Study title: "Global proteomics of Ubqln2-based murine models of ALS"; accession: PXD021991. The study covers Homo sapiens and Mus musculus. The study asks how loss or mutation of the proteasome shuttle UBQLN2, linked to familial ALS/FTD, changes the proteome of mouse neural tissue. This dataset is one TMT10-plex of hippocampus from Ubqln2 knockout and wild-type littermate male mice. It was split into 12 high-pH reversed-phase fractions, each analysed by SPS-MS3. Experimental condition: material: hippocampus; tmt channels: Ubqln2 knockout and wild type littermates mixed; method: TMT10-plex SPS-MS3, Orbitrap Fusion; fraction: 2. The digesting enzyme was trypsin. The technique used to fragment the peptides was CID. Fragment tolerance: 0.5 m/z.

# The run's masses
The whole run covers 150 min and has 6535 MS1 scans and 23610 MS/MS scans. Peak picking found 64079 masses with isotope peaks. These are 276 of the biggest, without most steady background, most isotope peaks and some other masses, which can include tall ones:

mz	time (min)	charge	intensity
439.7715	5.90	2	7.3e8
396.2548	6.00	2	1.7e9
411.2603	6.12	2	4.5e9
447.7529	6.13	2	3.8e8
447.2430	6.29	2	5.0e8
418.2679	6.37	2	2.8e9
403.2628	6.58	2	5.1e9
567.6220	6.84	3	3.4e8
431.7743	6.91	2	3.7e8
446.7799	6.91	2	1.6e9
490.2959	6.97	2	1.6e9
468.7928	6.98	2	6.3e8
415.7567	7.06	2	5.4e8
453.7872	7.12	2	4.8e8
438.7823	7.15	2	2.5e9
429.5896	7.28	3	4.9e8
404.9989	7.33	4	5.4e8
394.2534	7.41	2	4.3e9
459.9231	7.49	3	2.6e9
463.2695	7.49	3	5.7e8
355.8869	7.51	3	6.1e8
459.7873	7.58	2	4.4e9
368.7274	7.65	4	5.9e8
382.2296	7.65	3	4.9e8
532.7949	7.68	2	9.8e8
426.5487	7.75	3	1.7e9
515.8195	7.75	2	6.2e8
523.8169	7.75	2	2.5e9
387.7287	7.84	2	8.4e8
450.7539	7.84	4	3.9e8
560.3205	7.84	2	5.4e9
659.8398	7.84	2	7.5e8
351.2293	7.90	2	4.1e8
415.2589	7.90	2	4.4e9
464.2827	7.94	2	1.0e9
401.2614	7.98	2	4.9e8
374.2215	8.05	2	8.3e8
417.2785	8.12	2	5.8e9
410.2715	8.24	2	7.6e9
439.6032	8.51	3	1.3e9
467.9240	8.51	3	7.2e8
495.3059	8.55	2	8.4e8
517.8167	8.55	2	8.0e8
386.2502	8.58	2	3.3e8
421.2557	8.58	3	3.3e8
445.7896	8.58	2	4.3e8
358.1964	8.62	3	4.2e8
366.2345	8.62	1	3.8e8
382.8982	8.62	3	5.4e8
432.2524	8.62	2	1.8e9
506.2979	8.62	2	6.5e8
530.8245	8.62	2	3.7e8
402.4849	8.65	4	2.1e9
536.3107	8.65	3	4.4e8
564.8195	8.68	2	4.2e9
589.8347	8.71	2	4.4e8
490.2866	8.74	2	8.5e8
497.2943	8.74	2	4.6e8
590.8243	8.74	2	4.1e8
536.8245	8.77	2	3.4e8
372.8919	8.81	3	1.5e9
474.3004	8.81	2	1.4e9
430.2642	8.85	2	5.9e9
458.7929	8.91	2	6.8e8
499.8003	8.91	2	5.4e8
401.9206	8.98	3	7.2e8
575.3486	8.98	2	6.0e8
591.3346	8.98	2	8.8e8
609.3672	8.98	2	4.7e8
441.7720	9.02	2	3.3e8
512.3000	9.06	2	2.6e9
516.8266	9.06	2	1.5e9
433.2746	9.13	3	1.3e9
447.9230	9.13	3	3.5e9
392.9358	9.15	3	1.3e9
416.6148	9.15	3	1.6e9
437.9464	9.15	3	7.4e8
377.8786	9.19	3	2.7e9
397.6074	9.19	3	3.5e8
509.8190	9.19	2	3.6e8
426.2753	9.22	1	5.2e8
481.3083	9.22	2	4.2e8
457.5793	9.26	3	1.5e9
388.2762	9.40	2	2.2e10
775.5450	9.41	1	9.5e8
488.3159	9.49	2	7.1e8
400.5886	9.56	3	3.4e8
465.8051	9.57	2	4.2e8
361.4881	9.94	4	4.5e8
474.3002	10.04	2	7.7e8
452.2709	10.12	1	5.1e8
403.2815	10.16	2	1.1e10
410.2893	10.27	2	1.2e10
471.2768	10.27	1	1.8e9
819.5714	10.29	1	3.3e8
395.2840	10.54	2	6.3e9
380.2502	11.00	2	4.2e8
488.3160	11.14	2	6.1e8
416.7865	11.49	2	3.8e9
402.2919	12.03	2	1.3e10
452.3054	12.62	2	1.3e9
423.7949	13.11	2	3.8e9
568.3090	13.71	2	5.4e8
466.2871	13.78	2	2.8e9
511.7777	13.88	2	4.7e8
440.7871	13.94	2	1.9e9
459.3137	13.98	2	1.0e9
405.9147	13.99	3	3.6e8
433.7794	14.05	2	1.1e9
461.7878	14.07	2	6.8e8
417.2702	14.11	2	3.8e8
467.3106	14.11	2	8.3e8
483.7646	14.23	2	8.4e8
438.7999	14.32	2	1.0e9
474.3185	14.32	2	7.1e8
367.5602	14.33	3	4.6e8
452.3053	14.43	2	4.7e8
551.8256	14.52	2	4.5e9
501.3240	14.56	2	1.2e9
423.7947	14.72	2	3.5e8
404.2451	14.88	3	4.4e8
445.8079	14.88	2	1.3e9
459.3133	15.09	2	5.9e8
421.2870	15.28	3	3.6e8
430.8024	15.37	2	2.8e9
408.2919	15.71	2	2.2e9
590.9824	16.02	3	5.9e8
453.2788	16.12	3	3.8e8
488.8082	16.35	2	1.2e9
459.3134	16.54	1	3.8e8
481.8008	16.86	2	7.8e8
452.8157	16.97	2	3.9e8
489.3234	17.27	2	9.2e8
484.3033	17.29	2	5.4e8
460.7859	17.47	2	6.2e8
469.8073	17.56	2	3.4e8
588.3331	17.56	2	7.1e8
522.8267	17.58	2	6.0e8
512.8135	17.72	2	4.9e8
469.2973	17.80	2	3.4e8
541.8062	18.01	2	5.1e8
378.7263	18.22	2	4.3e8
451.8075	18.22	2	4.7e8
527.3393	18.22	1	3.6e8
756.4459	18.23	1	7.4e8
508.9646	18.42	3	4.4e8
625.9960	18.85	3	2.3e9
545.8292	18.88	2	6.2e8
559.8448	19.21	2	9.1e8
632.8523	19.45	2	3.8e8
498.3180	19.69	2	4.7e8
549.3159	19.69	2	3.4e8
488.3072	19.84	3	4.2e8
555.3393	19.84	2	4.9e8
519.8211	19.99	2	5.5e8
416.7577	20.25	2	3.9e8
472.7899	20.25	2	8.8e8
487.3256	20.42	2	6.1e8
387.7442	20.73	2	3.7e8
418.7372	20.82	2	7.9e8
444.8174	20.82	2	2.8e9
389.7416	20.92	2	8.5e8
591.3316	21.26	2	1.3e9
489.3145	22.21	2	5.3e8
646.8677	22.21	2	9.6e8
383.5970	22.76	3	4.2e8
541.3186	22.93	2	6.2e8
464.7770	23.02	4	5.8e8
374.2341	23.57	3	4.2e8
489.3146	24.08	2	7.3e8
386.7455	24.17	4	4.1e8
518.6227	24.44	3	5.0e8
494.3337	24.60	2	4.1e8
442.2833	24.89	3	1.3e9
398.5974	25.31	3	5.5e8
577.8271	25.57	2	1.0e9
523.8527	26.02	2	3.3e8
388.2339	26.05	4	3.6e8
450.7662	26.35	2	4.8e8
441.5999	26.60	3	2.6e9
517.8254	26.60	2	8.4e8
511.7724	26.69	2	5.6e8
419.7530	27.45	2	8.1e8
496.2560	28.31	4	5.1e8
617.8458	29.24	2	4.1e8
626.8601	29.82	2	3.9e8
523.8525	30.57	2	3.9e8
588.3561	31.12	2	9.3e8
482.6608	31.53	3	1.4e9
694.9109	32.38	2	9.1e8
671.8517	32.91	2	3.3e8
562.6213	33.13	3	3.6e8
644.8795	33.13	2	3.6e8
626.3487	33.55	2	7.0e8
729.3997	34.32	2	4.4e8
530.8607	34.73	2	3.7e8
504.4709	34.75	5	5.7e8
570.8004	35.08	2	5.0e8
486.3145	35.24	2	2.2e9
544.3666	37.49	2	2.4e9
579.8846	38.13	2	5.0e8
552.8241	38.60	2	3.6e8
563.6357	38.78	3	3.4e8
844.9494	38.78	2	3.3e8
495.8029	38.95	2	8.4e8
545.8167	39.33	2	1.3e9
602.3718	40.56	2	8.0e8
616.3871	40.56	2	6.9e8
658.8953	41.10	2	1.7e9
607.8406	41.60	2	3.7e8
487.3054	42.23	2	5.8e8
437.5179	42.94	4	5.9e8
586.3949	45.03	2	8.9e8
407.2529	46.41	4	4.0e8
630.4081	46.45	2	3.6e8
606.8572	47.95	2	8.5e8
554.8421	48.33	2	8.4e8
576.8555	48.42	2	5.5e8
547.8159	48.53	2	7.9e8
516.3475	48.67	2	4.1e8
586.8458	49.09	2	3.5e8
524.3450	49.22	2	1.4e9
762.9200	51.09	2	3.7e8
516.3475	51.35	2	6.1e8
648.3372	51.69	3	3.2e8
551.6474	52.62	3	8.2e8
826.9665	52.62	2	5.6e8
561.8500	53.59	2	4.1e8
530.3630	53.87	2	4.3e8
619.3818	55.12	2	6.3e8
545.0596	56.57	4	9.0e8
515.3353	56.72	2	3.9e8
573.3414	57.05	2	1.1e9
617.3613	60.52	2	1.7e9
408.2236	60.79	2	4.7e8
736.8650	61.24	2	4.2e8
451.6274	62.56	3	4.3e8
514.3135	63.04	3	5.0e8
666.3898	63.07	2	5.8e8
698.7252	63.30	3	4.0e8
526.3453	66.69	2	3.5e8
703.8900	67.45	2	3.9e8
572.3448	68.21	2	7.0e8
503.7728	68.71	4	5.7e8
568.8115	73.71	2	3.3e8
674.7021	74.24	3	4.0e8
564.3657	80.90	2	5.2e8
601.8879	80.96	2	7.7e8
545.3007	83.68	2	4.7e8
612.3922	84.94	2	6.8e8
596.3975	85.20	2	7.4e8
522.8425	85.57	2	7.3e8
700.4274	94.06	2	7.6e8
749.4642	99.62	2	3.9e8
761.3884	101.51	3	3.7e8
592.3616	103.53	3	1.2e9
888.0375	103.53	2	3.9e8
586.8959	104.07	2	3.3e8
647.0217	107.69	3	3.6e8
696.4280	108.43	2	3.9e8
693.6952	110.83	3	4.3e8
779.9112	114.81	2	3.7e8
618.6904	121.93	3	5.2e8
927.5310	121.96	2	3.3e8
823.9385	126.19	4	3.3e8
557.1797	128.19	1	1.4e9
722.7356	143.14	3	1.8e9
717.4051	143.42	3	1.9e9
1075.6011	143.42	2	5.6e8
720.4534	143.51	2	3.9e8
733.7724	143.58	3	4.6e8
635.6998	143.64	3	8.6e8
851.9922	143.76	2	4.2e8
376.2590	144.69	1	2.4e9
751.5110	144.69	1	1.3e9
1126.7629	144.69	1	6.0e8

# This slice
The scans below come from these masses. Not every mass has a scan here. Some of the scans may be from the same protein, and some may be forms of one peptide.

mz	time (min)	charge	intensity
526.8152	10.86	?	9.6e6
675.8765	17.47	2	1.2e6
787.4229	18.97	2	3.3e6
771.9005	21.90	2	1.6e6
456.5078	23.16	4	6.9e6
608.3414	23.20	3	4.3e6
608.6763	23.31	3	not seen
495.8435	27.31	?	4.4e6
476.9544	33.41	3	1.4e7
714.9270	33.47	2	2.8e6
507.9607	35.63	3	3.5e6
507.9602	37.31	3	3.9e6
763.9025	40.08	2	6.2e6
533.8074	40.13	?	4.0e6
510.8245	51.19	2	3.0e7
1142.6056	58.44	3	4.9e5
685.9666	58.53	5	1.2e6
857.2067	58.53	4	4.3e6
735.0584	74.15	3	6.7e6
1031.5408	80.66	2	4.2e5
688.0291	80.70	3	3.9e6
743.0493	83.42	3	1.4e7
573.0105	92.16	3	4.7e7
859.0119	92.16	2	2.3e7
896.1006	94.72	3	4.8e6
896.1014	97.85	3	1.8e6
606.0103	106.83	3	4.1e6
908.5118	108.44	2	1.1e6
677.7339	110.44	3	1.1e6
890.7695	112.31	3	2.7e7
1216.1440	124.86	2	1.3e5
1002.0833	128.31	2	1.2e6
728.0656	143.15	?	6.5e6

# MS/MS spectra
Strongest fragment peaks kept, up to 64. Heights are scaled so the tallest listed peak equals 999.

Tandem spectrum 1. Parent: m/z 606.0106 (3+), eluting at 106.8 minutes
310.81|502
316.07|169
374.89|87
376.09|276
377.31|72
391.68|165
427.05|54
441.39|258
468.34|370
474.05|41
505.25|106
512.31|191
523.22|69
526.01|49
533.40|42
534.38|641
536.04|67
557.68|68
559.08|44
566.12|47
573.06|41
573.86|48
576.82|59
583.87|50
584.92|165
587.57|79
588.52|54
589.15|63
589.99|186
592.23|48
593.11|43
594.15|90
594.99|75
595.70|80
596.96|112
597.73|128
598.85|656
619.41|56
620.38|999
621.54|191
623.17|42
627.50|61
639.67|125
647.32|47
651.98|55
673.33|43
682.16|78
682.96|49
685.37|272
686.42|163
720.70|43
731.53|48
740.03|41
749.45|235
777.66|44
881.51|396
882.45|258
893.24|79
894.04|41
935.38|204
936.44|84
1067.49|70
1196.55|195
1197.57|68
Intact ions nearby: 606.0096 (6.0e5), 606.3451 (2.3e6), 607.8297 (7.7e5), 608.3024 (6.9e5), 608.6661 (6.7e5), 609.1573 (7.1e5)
Plausible peptides:
1) (tmt)-NNLNPVWEPFK(tmt), very strong, 99%
Protein: Copine-7 (Cpne7, Q0VE82)
Explained peaks: 310.81 y3++, 391.68 b5++, 441.39 b6++, 468.34 y5++, 505.25 y2-H2O, 534.38 b7++, 589.99 b8-H2O++, 598.85 b8++, 620.38 y3, 621.54 y3 iso1, 647.32 b9++, 685.37 b4, 749.45 y4, 881.51 b6, 882.45 b6 iso1, 935.38 y5, 936.44 y5 iso1, 1067.49 b7, 1196.55 b8, 1197.57 b8 iso1

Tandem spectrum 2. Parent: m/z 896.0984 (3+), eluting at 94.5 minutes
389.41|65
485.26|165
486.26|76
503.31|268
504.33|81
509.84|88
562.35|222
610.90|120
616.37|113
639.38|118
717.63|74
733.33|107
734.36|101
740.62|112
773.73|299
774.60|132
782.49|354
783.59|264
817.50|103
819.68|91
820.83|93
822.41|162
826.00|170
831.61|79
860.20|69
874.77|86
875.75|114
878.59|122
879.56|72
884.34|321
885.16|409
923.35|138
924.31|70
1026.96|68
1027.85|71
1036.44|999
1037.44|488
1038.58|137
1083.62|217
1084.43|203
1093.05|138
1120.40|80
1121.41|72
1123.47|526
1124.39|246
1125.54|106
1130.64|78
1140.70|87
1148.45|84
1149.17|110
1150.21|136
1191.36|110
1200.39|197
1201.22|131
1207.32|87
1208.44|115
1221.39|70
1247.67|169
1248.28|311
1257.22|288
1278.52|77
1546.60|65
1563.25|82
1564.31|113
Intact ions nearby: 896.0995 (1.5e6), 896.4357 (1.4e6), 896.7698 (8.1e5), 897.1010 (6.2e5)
Plausible peptides:
1) (tmt)-TC(cam)M(ox)IATISPGMASC(cam)ENTLNTLR, very strong, 99%
Protein: Kinesin-like protein KIF2A (Kif2a, P28740)
Explained peaks: 485.26 y4-H2O, 503.31 y4, 504.33 y4 iso1, 562.35 b8++, 610.90 b9++, 616.37 y5, 639.38 b10++ or y11++, 733.33 b4-H2O, 740.62 b12++, 782.49 y14++, 822.41 b5, 826.00 y15++, 923.35 b6, 924.31 b6 iso1, 1026.96 b17-H2O++, 1036.44 b7, 1037.44 b7 iso1, 1083.62 b18-H2O++, 1120.40 y9, 1123.47 b8, 1124.39 b8 iso1, 1200.39 b20++, 1247.67 b21-H2O++, 1278.52 y11, 1546.60 y14-NH3

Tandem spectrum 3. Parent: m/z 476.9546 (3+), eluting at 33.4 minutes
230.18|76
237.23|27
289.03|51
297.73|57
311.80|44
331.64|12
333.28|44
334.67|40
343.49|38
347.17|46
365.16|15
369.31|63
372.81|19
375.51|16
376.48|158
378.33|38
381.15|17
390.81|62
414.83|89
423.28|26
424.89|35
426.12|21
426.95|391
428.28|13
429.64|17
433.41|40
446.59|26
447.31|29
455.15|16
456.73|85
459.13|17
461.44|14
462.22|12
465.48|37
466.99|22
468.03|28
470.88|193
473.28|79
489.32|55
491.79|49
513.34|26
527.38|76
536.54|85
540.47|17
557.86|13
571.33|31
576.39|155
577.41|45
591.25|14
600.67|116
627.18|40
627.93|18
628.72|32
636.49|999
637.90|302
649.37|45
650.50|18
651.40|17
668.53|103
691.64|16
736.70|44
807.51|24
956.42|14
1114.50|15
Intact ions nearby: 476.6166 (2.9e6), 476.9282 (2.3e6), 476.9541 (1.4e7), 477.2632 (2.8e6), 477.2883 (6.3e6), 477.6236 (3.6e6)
Plausible peptides:
1) (tmt)-VFTFESLK(tmt), strong, 85%
Protein: Sperm-associated antigen 17 (Spag17, Q5S003)
Explained peaks: 376.48 y1, 426.95 y5++, 470.88 b6++, 489.32 y2, 527.38 b7++, 576.39 y3

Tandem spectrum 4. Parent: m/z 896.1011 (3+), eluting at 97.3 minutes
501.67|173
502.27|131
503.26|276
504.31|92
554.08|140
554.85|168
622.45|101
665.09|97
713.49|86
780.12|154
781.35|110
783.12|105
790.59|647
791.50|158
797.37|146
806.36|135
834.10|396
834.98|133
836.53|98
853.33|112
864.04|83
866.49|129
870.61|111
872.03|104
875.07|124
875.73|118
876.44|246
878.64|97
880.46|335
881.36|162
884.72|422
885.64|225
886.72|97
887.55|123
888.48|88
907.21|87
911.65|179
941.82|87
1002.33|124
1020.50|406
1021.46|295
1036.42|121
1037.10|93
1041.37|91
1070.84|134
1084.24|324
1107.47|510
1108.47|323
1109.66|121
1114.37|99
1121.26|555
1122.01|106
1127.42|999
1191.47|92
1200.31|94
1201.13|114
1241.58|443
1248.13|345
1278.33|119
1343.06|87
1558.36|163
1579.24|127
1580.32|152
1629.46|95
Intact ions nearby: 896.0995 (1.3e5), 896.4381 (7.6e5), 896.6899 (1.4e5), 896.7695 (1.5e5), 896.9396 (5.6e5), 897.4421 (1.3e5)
Plausible peptides:
1) (tmt)-TC(cam)MIATISPGM(ox)ASC(cam)ENTLNTLR, strong, 90%
Protein: Kinesin-like protein KIF2A (Kif2a, P28740)
Explained peaks: 503.26 y4, 504.31 y4 iso1, 713.49 y12++, 790.59 y14++, 806.36 b5, 834.10 y15++, 864.04 b14++, 1020.50 b7, 1021.46 b7 iso1, 1036.42 b17++, 1107.47 b8, 1108.47 b8 iso1, 1200.31 b20++

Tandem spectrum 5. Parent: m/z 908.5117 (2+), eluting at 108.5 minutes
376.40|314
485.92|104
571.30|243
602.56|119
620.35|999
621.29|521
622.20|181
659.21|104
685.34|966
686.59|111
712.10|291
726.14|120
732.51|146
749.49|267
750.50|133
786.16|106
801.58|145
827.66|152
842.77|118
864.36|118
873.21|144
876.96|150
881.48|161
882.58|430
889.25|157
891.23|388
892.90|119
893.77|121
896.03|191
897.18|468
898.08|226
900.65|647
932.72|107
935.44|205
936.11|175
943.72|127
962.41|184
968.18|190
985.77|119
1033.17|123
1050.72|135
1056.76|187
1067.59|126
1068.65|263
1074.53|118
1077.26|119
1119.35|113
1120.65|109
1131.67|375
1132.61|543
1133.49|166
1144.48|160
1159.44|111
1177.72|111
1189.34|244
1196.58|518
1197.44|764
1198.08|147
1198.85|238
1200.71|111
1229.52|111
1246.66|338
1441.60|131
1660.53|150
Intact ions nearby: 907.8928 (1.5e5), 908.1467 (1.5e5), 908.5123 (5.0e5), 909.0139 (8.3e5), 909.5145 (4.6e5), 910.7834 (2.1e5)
The same neutral mass as scan 1, in a different charge state, but 2 min later. The peaks in common include that scan's b4, b6, b7, b8, y3, y4 and y5.
Plausible peptides:
1) (tmt)-NNLNPVWEPFK(tmt), very strong, 99%
Protein: Copine-7 (Cpne7, Q0VE82)
Explained peaks: 376.40 y1, 571.30 b3, 620.35 y3, 621.29 y3 iso1, 685.34 b4, 749.49 y4, 750.50 y4 iso1, 864.36 b6-NH3, 881.48 b6, 935.44 y5, 1067.59 b7, 1131.67 y7, 1196.58 b8

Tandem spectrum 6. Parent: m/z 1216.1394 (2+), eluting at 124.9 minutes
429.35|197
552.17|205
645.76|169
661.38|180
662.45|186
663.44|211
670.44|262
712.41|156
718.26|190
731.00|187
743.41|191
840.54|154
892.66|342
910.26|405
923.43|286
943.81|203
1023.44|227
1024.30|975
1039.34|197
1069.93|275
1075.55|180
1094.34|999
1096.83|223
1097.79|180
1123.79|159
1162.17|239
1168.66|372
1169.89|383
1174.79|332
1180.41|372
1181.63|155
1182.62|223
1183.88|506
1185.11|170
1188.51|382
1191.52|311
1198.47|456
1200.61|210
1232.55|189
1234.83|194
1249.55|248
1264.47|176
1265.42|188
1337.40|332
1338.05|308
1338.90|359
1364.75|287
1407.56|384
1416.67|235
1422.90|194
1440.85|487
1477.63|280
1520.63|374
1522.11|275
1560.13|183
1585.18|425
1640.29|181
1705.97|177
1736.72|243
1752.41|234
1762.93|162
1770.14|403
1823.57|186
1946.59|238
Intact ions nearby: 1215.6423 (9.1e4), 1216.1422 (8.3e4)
Plausible peptides:
1) (tmt)-TFGC(cam)GSAIASSSLATEWVK(tmt) isolated at M+1, moderate, 65%
Protein: Iron-sulfur cluster assembly enzyme ISCU (Iscu, Q9D7P6), if the peptide is right
Explained peaks: 661.38 y3, 910.26 b7, 1023.44 b8, 1075.55 y7, 1094.34 b9, 1232.55 y9-NH3, 1249.55 y9, 1337.40 b12-H2O, 1407.56 y11, 1520.63 y12

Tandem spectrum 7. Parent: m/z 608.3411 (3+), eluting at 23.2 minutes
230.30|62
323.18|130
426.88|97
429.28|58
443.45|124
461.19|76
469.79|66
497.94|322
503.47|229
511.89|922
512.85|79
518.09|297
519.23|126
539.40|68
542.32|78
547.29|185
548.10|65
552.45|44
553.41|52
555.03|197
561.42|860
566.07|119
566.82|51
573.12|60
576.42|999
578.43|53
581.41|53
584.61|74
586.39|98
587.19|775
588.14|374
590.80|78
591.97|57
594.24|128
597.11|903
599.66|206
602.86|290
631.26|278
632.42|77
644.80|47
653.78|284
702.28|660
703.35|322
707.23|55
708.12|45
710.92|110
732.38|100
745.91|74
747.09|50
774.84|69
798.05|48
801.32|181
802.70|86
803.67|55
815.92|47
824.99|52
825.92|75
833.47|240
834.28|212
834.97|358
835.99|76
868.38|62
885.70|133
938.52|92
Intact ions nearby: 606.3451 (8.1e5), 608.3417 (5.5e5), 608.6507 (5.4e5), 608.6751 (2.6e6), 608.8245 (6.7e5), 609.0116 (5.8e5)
Plausible peptides:
1) (tmt)-ERELQHVALGGAGTR, very strong, 99%
Protein: Secretory carrier-associated membrane protein 3 (Scamp3, O35609)
Explained peaks: 443.45 b5++, 461.19 y5, 469.79 y10++, 497.94 b12+++, 511.89 b6++, 518.09 y6, 519.23 y6 iso1, 561.42 b7++, 597.11 b8++, 631.26 y7, 632.42 y7 iso1, 653.78 b9++, 702.28 y8, 703.35 y8 iso1, 745.91 b12++, 801.32 y9, 824.99 b14++, 868.38 b5-NH3, 938.52 y10

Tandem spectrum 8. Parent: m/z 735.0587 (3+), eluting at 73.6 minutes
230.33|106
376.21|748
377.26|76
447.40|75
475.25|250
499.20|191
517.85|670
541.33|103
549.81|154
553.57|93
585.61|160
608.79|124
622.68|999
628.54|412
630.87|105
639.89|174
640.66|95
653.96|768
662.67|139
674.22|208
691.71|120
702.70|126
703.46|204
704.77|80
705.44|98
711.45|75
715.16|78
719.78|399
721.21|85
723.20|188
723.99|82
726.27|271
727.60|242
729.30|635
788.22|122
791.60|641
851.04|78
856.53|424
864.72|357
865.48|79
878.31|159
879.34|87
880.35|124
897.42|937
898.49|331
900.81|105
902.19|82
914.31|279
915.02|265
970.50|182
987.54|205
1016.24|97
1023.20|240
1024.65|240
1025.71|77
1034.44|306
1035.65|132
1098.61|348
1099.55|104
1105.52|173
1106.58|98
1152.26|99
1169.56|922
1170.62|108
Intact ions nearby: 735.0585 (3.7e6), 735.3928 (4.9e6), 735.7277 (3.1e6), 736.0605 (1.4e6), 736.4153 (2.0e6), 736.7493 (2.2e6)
Plausible peptides:
1) (tmt)-GIVEVENQAHC(cam)DFVK(tmt), very strong, 99%
Protein: Septin-5 (Septin5, Q9Z2Q6)
Explained peaks: 376.21 y1, 377.26 y1 iso1, 475.25 y2, 499.20 b3, 517.85 y6++, 549.81 b8++, 553.57 y7++, 585.61 b9++, 622.68 y3, 628.54 b4, 639.89 y14+++, 653.96 b10++, 674.22 y9++, 727.60 b5, 729.30 p-H2O+++, 791.60 b12++, 856.53 b6, 864.72 b13++, 880.35 y5-NH3, 897.42 y5, 898.49 y5 iso1, 914.31 b14++, 970.50 b7, 1034.44 y6, 1098.61 b8, 1099.55 b8 iso1, 1105.52 y7, 1106.58 y7 iso1, 1169.56 b9, 1170.62 b9 iso1

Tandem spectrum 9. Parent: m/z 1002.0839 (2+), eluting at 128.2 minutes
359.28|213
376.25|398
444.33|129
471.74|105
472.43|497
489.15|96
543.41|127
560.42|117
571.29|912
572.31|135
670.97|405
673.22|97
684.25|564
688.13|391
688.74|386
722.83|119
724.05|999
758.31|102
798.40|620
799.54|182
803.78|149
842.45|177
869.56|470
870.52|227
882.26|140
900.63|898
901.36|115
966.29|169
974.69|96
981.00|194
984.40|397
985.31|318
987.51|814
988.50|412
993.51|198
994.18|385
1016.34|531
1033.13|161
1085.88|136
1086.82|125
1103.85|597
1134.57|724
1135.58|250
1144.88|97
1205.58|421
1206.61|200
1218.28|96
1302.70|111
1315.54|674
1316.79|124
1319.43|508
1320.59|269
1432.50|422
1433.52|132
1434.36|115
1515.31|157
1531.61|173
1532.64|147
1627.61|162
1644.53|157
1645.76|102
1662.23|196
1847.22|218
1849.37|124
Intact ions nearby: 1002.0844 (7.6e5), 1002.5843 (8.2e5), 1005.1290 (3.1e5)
Plausible peptides:
1) (tmt)-ELVINAFSPDQALK(tmt), very strong, 99%
Protein: Ectopic P granules protein 5 homolog (Epg5, Q80TA9)
Explained peaks: 359.28 b1, 376.25 y1, 444.33 a2, 472.43 b2, 489.15 y2, 543.41 a3 or y3-NH3, 560.42 y3, 571.29 b3, 572.31 b3 iso1, 684.25 b4, 688.13 y4, 798.40 b5, 799.54 b5 iso1, 869.56 b6, 870.52 b6 iso1, 900.63 y6, 987.51 y7, 988.50 y7 iso1, 1016.34 b7, 1134.57 y8, 1135.58 y8 iso1, 1205.58 y9, 1206.61 y9 iso1, 1302.70 y10-NH3, 1315.54 b10, 1319.43 y10, 1320.59 y10 iso1, 1432.50 y11, 1433.52 y11 iso1, 1531.61 y12, 1532.64 y12 iso1

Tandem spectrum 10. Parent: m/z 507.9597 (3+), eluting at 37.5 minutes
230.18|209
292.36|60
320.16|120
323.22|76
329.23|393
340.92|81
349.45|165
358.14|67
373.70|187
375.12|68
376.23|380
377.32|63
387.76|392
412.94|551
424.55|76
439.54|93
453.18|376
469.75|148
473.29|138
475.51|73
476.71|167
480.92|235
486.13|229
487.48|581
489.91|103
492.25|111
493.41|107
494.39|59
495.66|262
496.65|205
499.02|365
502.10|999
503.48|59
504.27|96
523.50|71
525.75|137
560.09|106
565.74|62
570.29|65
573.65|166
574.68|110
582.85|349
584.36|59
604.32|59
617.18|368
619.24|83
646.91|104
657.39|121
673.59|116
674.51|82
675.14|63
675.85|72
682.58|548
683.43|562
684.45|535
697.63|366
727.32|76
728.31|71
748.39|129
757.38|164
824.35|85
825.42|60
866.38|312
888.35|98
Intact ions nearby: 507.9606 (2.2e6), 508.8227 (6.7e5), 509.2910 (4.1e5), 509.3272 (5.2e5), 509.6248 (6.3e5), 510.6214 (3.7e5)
Plausible peptides:
1) (tmt)-RMQEMLQK(tmt), very strong, 99%
Protein: Septin-5 (Septin5, Q9Z2Q6)
Explained peaks: 323.22 b3++, 376.23 y1, 377.32 y1 iso1, 387.76 b4++, 439.54 y5++, 453.18 b5++, 502.10 p-H2O+++, 503.48 y6++, 504.27 y2, 617.18 y3 or a3, 748.39 y4

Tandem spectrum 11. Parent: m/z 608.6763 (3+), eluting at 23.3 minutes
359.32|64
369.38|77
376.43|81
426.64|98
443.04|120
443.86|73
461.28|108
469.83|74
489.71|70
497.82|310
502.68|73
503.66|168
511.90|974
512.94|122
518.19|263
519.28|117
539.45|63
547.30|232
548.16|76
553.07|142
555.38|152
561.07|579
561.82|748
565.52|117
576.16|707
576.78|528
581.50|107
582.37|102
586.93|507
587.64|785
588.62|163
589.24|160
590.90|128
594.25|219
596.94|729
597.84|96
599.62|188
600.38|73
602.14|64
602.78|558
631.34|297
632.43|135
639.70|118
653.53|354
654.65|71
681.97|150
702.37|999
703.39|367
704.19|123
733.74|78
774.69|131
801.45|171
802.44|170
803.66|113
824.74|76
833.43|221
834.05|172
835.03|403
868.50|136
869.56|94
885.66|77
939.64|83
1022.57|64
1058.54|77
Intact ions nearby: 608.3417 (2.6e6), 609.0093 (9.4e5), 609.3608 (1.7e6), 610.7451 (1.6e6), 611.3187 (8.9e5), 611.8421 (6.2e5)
Plausible peptides:
1) (tmt)-ERELQHVALGGAGTR isolated at M+1, very strong, 99%
Protein: Secretory carrier-associated membrane protein 3 (Scamp3, O35609)
Explained peaks: 359.32 b1, 461.28 y5, 469.83 y10++, 497.82 b12+++, 511.90 b6++, 518.19 y6, 519.28 y6 iso1, 561.07 b7++, 596.94 b8++, 631.34 y7, 632.43 y7 iso1, 653.53 b9++, 681.97 b10++, 702.37 y8, 703.39 y8 iso1, 774.69 b13++, 801.45 y9, 868.50 b5-NH3, 869.56 b5-NH3 iso1, 885.66 b5, 1022.57 b6

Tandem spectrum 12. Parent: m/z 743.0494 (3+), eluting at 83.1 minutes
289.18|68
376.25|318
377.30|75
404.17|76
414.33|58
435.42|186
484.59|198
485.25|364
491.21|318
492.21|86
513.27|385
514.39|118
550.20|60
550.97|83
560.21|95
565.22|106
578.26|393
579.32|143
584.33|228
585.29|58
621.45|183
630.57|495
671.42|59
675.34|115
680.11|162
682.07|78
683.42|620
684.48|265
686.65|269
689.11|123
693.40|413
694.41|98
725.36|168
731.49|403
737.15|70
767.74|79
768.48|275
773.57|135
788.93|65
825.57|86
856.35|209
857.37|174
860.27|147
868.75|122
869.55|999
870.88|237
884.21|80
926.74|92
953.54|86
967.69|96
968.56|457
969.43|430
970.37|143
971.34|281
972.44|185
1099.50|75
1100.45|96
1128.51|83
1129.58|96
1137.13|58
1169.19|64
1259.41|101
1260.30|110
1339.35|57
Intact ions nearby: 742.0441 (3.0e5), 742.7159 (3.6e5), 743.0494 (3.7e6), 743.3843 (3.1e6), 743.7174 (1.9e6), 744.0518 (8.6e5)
Plausible peptides:
1) (tmt)-ALVAVGEVC(cam)QDYDSDK(tmt), very strong, 99%
Protein: Copine-7 (Cpne7, Q0VE82)
Explained peaks: 376.25 y1, 377.30 y1 iso1, 414.33 b2, 435.42 b7++, 485.25 a3 or b8++, 491.21 y2, 492.21 y2 iso1, 513.27 b3, 514.39 b3 iso1, 550.20 y7++, 560.21 y3-H2O, 565.22 b9++, 578.26 y3, 579.32 y3 iso1, 584.33 b4, 585.29 b4 iso1, 621.45 y8-H2O++, 630.57 y8++, 675.34 y4-H2O, 680.11 y9++, 683.42 b5, 684.48 b5 iso1, 686.65 b11++, 693.40 y4, 694.41 y4 iso1, 737.15 p-H2O+++, 767.74 b12++, 825.57 b13++, 856.35 y5, 868.75 b14++, 869.55 b7, 926.74 b15++, 968.56 b8, 971.34 y6, 972.44 y6 iso1, 1099.50 y7, 1128.51 b9, 1259.41 y8

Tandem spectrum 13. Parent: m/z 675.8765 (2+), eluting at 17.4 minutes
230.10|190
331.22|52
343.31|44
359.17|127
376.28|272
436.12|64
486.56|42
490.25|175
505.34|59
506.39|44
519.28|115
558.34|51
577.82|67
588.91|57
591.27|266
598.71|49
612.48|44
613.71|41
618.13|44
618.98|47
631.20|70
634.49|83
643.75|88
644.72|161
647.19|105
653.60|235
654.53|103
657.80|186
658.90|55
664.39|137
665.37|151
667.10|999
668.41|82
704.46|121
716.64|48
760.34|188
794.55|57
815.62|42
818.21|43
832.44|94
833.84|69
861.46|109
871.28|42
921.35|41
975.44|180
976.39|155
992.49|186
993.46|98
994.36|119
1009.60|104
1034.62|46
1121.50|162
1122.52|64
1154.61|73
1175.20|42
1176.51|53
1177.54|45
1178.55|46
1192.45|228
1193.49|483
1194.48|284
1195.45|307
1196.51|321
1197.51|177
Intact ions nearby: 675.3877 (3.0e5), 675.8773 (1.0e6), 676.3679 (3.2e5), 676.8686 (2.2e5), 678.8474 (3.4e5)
Plausible peptides:
1) (tmt)-EC(cam)QLTNK(tmt), very strong, 99%
Protein: Actin-related protein 8 (Actr8, Q8R2S9)
Explained peaks: 331.22 a1, 359.17 b1, 376.28 y1, 490.25 y2, 519.28 b2, 591.27 y3, 647.19 b3, 667.10 p-H2O++, 704.46 y4, 760.34 b4, 832.44 y5, 861.46 b5, 975.44 b6, 992.49 y6, 993.46 y6 iso1

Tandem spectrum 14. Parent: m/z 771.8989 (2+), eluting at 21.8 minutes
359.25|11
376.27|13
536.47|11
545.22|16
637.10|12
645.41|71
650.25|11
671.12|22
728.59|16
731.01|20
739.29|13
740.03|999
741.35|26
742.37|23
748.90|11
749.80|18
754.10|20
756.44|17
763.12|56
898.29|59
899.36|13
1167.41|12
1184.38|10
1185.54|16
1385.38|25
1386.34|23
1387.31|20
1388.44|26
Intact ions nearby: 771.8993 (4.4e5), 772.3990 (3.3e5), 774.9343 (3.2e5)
Plausible peptides:
1) (tmt)-GEEM(ox)TLTC(cam)K(tmt), strong, 90%
Protein: Neural cell adhesion molecule 2 (Ncam2, O35136)
Explained peaks: 763.12 p-H2O++, 1167.41 b8

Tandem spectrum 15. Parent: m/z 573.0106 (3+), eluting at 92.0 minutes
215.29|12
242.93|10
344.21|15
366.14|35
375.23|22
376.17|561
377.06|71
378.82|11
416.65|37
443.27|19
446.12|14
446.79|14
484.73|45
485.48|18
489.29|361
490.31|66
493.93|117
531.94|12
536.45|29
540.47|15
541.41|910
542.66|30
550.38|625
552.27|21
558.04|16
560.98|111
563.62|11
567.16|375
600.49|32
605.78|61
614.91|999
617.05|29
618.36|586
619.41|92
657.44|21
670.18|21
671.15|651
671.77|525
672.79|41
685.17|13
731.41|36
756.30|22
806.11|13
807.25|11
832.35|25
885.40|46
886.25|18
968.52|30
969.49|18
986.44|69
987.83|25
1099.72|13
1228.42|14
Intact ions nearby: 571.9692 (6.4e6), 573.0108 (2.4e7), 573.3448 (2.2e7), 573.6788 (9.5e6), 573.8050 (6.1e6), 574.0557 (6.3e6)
Plausible peptides:
1) (tmt)-EVLNAETIEIK(tmt), very strong, 99%
Protein: Neural cell adhesion molecule 2 (Ncam2, O35136)
Explained peaks: 366.14 y4++, 376.17 y1, 377.06 y1 iso1, 416.65 y5++, 484.73 b7-H2O++, 489.29 y2, 490.31 y2 iso1, 493.93 b7++, 541.41 b8-H2O++, 550.38 b8++, 567.16 p-H2O+++, 605.78 b9-H2O++, 614.91 b9++, 618.36 y3, 619.41 y3 iso1, 657.44 a4, 671.15 b10++, 731.41 y4, 756.30 b5, 832.35 y5, 885.40 b6, 886.25 b6 iso1, 968.52 b7-H2O, 986.44 b7

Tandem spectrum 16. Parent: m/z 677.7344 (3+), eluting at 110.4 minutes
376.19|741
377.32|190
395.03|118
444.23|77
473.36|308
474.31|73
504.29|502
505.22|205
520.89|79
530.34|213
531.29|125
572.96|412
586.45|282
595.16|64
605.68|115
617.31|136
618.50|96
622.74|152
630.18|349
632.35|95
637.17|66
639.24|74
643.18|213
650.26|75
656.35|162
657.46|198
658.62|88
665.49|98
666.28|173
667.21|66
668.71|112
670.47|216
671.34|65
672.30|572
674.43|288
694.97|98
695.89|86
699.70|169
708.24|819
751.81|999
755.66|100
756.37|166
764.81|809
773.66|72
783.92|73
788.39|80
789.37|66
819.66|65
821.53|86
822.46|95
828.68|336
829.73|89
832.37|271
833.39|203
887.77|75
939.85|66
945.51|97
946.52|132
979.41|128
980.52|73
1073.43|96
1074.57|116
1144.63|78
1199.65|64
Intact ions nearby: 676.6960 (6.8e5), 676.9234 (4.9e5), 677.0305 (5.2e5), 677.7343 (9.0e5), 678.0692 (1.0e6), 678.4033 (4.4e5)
Plausible peptides:
1) (tmt)-STVDSLLQANVGLQK(tmt), very strong, 99%
Protein: Phospholipid-transporting ATPase ABCA1 (Abca1, P41233)
Explained peaks: 376.19 y1, 377.32 y1 iso1, 444.23 y6++, 473.36 b7++, 504.29 y2, 505.22 y2 iso1, 572.96 b9++, 617.31 y3, 630.18 b10++, 632.35 b4, 656.35 y4-H2O, 670.47 b11-H2O++, 674.43 y4, 708.24 b12++, 764.81 b13++, 773.66 y5, 828.68 b14++, 832.37 b6, 945.51 b7, 1073.43 b8, 1144.63 b9, 1199.65 y9

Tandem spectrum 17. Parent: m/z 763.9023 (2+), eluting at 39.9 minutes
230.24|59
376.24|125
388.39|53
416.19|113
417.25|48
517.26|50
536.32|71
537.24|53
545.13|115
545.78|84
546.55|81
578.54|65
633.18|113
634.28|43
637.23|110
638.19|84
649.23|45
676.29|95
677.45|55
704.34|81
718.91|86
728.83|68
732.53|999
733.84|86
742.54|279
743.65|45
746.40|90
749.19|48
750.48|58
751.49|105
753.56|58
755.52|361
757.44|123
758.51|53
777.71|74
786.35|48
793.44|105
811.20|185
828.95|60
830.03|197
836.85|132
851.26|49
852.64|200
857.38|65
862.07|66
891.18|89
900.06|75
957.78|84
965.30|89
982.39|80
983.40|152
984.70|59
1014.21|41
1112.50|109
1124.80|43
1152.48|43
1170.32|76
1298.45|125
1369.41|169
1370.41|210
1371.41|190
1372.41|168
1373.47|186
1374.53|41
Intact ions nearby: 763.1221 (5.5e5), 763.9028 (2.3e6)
Plausible peptides:
1) (tmt)-GEEMTLTC(cam)K(tmt), very strong, 99%
Protein: Neural cell adhesion molecule 2 (Ncam2, O35136)
Explained peaks: 376.24 y1, 416.19 b2, 517.26 a3, 536.32 y2, 545.13 b3, 637.23 y3, 676.29 b4, 750.48 y4, 982.39 y6

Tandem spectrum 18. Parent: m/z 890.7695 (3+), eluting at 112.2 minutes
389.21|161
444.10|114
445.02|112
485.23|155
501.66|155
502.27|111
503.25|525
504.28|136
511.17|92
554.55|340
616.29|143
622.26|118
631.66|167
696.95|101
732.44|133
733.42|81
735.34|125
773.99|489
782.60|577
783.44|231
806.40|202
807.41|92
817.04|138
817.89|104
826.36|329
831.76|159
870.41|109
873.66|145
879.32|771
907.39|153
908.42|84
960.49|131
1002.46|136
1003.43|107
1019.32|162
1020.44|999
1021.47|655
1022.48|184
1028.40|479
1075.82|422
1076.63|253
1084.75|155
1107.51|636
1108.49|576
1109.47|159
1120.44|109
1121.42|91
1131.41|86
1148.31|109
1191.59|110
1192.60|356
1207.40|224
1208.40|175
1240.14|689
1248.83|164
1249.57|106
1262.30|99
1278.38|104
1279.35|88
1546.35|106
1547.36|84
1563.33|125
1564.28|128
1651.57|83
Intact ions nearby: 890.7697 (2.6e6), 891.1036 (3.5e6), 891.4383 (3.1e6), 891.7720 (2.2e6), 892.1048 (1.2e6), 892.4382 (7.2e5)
Relative to scan 2, this peptide measures about 15.99 Da lighter. The peaks in common include scan 2's y4, y5, y9, y14++ and y15++. Moved by the same mass, divided by the ion's charge: scan 2's b5 to 806.40, b6 to 907.39, b7 to 1020.44, b8 to 1107.51, b12++ to 732.44.
Plausible peptides:
1) (tmt)-TC(cam)MIATISPGMASC(cam)ENTLNTLR, very strong, 99%
Protein: Kinesin-like protein KIF2A (Kif2a, P28740)
Explained peaks: 389.21 y3, 485.23 y4-H2O, 503.25 y4, 504.28 y4 iso1, 616.29 y5, 622.26 b3, 696.95 b11++, 732.44 b12++, 735.34 b4, 782.60 y14++, 806.40 b5, 807.41 b5 iso1, 826.36 y15++, 907.39 b6, 908.42 b6 iso1, 960.49 y8, 1002.46 b7-H2O, 1003.43 b7-H2O iso1, 1020.44 b7, 1021.47 b7 iso1, 1028.40 b17++, 1084.75 b18++, 1107.51 b8, 1120.44 y9, 1121.42 y9 iso1, 1207.40 y10, 1208.40 y10 iso1, 1248.83 b21++

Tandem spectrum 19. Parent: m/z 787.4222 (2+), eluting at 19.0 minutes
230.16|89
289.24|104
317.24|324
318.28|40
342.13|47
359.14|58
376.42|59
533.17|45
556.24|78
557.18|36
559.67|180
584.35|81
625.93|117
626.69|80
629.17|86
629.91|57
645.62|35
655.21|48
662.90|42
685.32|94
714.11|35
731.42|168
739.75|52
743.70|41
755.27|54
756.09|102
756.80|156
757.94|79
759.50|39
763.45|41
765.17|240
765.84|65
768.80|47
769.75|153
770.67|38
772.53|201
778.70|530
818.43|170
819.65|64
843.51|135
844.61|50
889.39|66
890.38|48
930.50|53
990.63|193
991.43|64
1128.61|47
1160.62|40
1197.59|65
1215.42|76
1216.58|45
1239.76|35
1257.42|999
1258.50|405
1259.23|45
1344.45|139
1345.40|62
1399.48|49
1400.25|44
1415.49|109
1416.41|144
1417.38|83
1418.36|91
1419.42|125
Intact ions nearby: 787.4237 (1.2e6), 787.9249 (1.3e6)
Plausible peptides:
1) (tmt)-SPGLTASPTSSPSR, very strong, 99%
Protein: FHF complex subunit HOOK-interacting protein 1B (Fhip1b, Q3U2I3)
Explained peaks: 289.24 a1, 317.24 b1, 342.13 y3-NH3, 359.14 y3, 533.17 y5, 584.35 b4, 685.32 b5, 731.42 y7, 778.70 p-H2O++, 818.43 y8, 843.51 b7, 844.61 b7 iso1, 889.39 y9, 890.38 y9 iso1, 990.63 y10, 991.43 y10 iso1, 1128.61 b10, 1160.62 y12, 1197.59 b11-H2O, 1239.76 y13-H2O, 1257.42 y13, 1258.50 y13 iso1

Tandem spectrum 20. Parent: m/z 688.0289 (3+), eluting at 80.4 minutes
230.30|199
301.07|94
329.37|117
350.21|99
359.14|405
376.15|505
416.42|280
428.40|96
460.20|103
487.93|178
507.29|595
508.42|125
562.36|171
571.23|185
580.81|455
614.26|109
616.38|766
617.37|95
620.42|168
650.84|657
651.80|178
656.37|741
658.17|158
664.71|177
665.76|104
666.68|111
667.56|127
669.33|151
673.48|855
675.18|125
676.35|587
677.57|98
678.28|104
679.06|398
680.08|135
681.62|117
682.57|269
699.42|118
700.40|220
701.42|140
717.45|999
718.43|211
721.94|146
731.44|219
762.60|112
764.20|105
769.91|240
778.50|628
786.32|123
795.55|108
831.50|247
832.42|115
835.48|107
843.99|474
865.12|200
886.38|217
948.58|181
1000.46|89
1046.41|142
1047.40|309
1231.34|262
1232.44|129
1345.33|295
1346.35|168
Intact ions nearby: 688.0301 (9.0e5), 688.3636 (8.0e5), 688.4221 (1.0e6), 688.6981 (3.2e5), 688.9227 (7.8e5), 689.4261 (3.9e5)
Plausible peptides:
1) (tmt)-ELVEGEC(cam)GGANPLMK(tmt), very strong, 99%
Protein: Peroxisomal targeting signal 1 receptor (Pex5, O09012)
Explained peaks: 359.14 b1, 376.15 y1, 416.42 y5++, 507.29 y2, 508.42 y2 iso1, 571.23 b3, 580.81 b9++, 616.38 b10++, 620.42 y3, 673.48 b11++, 699.42 y4-H2O, 700.40 b4 or y4-NH3, 717.45 y4, 718.43 y4 iso1, 721.94 b12++, 778.50 b13++, 831.50 y5, 832.42 y5 iso1, 843.99 b14++, 886.38 b6, 1046.41 b7, 1231.34 b10, 1232.44 b10 iso1

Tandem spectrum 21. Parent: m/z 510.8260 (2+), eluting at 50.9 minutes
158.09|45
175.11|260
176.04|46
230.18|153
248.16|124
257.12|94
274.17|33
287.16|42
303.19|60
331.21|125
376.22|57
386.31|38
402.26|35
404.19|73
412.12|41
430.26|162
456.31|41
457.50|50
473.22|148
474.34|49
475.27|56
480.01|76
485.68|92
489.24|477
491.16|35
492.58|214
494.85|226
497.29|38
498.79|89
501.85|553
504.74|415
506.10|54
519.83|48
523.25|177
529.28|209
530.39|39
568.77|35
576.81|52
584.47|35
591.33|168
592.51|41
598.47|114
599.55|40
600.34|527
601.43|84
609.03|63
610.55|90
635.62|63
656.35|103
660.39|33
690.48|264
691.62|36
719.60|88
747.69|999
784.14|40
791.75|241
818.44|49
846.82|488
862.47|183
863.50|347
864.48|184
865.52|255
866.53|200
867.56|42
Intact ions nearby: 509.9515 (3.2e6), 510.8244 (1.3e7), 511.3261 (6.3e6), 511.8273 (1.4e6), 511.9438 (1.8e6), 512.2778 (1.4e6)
Plausible peptides:
1) (tmt)-TVVAFVR, very strong, 98%
Protein: Sodium-driven chloride bicarbonate exchanger (Slc4a10, Q5DTL9)
Explained peaks: 158.09 y1-NH3, 175.11 y1, 257.12 y2-NH3, 274.17 y2, 303.19 a1, 331.21 b1, 402.26 a2, 404.19 y3-NH3, 412.12 b2-H2O, 430.26 b2, 475.27 y4-NH3, 501.85 p-H2O++, 529.28 b3, 530.39 b3 iso1, 591.33 y5, 592.51 y5 iso1, 600.34 b4, 601.43 b4 iso1, 690.48 y6, 691.62 y6 iso1, 747.69 b5

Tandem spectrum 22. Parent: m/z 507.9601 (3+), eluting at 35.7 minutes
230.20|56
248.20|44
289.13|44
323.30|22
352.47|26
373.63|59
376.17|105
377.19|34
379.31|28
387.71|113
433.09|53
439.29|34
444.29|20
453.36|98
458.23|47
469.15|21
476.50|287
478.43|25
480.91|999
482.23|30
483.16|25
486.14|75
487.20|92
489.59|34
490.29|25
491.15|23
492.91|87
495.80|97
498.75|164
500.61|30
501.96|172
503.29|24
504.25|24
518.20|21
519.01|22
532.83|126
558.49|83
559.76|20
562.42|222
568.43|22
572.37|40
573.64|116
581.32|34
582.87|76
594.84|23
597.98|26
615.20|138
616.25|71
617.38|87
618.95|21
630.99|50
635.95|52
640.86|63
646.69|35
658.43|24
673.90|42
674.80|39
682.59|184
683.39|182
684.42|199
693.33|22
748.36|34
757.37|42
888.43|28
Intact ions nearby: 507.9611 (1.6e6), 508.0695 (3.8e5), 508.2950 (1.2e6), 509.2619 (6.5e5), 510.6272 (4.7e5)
The same precursor as scan 10, but 2 min earlier. The peaks in common include scan 10's b4++, b5++, y1, y4, y5++ and y6++.
Plausible peptides:
1) (tmt)-RMQEMLQK(tmt), very strong, 99%
Protein: Septin-5 (Septin5, Q9Z2Q6)
Explained peaks: 376.17 y1, 377.19 y1 iso1, 387.71 b4++, 439.29 y5++, 453.36 b5++, 501.96 p-H2O+++, 503.29 y6++, 573.64 b7++, 617.38 y3, 748.36 y4

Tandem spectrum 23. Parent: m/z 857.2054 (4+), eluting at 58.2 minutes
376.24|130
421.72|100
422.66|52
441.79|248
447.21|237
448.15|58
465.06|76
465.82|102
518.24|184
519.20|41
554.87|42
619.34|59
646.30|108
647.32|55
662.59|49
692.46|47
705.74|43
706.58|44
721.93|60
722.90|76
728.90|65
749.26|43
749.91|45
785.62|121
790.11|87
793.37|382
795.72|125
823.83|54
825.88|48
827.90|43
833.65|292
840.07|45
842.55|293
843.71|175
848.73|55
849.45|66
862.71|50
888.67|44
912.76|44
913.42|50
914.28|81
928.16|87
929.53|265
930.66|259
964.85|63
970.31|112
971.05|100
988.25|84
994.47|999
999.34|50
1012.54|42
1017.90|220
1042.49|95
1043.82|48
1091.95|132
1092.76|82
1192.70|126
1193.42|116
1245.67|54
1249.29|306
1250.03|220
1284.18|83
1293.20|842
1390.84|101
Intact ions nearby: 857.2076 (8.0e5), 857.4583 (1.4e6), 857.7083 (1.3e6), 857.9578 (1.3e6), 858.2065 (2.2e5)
Plausible peptides:
1) (tmt)-ARPSQLPEQSSSAQQNGSVSDISPVQAAK(tmt), very strong, 99%
Protein: Kinesin-like protein KIF2A (Kif2a, P28740)
Explained peaks: 376.24 y1, 421.72 y6++, 441.79 b6++, 447.21 y2, 448.15 y2 iso1, 518.24 y3, 519.20 y3 iso1, 554.87 b8++, 646.30 y4, 647.32 y4 iso1, 705.74 b11++, 749.26 b12++, 842.55 y6, 843.71 y6 iso1, 913.42 b15++, 929.53 y7, 970.31 b16++, 1042.49 y8 or b18++, 1091.95 b19++, 1192.70 b21++, 1249.29 b22++, 1390.84 b25++

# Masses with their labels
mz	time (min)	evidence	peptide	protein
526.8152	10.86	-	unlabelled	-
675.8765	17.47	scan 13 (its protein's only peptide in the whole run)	(tmt)-EC(cam)QLTNK(tmt)	Actr8 (rests on one peptide)
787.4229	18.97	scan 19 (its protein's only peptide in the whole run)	(tmt)-SPGLTASPTSSPSR	Fhip1b (rests on one peptide)
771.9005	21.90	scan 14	(tmt)-GEEM(ox)TLTC(cam)K(tmt)	Ncam2
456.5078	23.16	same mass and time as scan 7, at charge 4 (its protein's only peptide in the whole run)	(tmt)-ERELQHVALGGAGTR	Scamp3 (rests on one peptide)
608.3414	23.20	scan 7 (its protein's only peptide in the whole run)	(tmt)-ERELQHVALGGAGTR	Scamp3 (rests on one peptide)
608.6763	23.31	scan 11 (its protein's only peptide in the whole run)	(tmt)-ERELQHVALGGAGTR isolated at M+1	Scamp3 (rests on one peptide)
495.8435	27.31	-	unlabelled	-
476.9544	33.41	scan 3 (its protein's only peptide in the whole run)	(tmt)-VFTFESLK(tmt)	Spag17 (rests on one peptide)
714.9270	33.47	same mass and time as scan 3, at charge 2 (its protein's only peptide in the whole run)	(tmt)-VFTFESLK(tmt)	Spag17 (rests on one peptide)
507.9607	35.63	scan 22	(tmt)-RMQEMLQK(tmt)	Septin5
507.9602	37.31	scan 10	(tmt)-RMQEMLQK(tmt)	Septin5
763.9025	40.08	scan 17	(tmt)-GEEMTLTC(cam)K(tmt)	Ncam2
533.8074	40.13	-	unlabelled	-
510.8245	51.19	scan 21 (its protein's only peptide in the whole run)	(tmt)-TVVAFVR	Slc4a10 (rests on one peptide)
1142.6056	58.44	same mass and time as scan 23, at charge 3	(tmt)-ARPSQLPEQSSSAQQNGSVSDISPVQAAK(tmt)	Kif2a
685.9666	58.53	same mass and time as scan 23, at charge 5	(tmt)-ARPSQLPEQSSSAQQNGSVSDISPVQAAK(tmt)	Kif2a
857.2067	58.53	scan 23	(tmt)-ARPSQLPEQSSSAQQNGSVSDISPVQAAK(tmt)	Kif2a
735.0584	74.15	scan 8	(tmt)-GIVEVENQAHC(cam)DFVK(tmt)	Septin5
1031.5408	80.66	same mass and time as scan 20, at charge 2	(tmt)-ELVEGEC(cam)GGANPLMK(tmt)	Pex5
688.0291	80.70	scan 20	(tmt)-ELVEGEC(cam)GGANPLMK(tmt)	Pex5
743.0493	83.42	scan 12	(tmt)-ALVAVGEVC(cam)QDYDSDK(tmt)	Cpne7
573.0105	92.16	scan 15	(tmt)-EVLNAETIEIK(tmt)	Ncam2
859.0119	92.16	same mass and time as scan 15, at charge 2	(tmt)-EVLNAETIEIK(tmt)	Ncam2
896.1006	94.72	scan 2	(tmt)-TC(cam)M(ox)IATISPGMASC(cam)ENTLNTLR	Kif2a
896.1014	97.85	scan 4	(tmt)-TC(cam)MIATISPGM(ox)ASC(cam)ENTLNTLR	Kif2a
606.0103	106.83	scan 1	(tmt)-NNLNPVWEPFK(tmt)	Cpne7
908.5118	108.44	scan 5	(tmt)-NNLNPVWEPFK(tmt)	Cpne7
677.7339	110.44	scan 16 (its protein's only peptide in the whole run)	(tmt)-STVDSLLQANVGLQK(tmt)	Abca1 (rests on one peptide)
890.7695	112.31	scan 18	(tmt)-TC(cam)MIATISPGMASC(cam)ENTLNTLR	Kif2a
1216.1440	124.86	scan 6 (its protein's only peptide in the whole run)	(tmt)-TFGC(cam)GSAIASSSLATEWVK(tmt) isolated at M+1 (uncertain)	Iscu, if the peptide is right (rests on one peptide)
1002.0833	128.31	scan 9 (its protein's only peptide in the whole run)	(tmt)-ELVINAFSPDQALK(tmt)	Epg5 (rests on one peptide)
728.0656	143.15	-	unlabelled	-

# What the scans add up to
- Scans 1, 5 and 12: 2 peptides of Copine-7 (Cpne7, Q0VE82). These scans cover residues 199-209 and 340-355 of its 557 residues.
- Scans 2, 4, 18 and 23: 2 peptides of Kinesin-like protein KIF2A (Kif2a, P28740). These scans cover residues 117-145 and 523-544 of its 705 residues.
- Scans 8, 10 and 22: 2 peptides of Septin-5 (Septin5, Q9Z2Q6). These scans cover residues 268-282 and 354-361 of its 369 residues.
- Scans 14, 15 and 17: 2 peptides of Neural cell adhesion molecule 2 (Ncam2, O35136). These scans cover residues 225-233 and 812-822 of its 837 residues.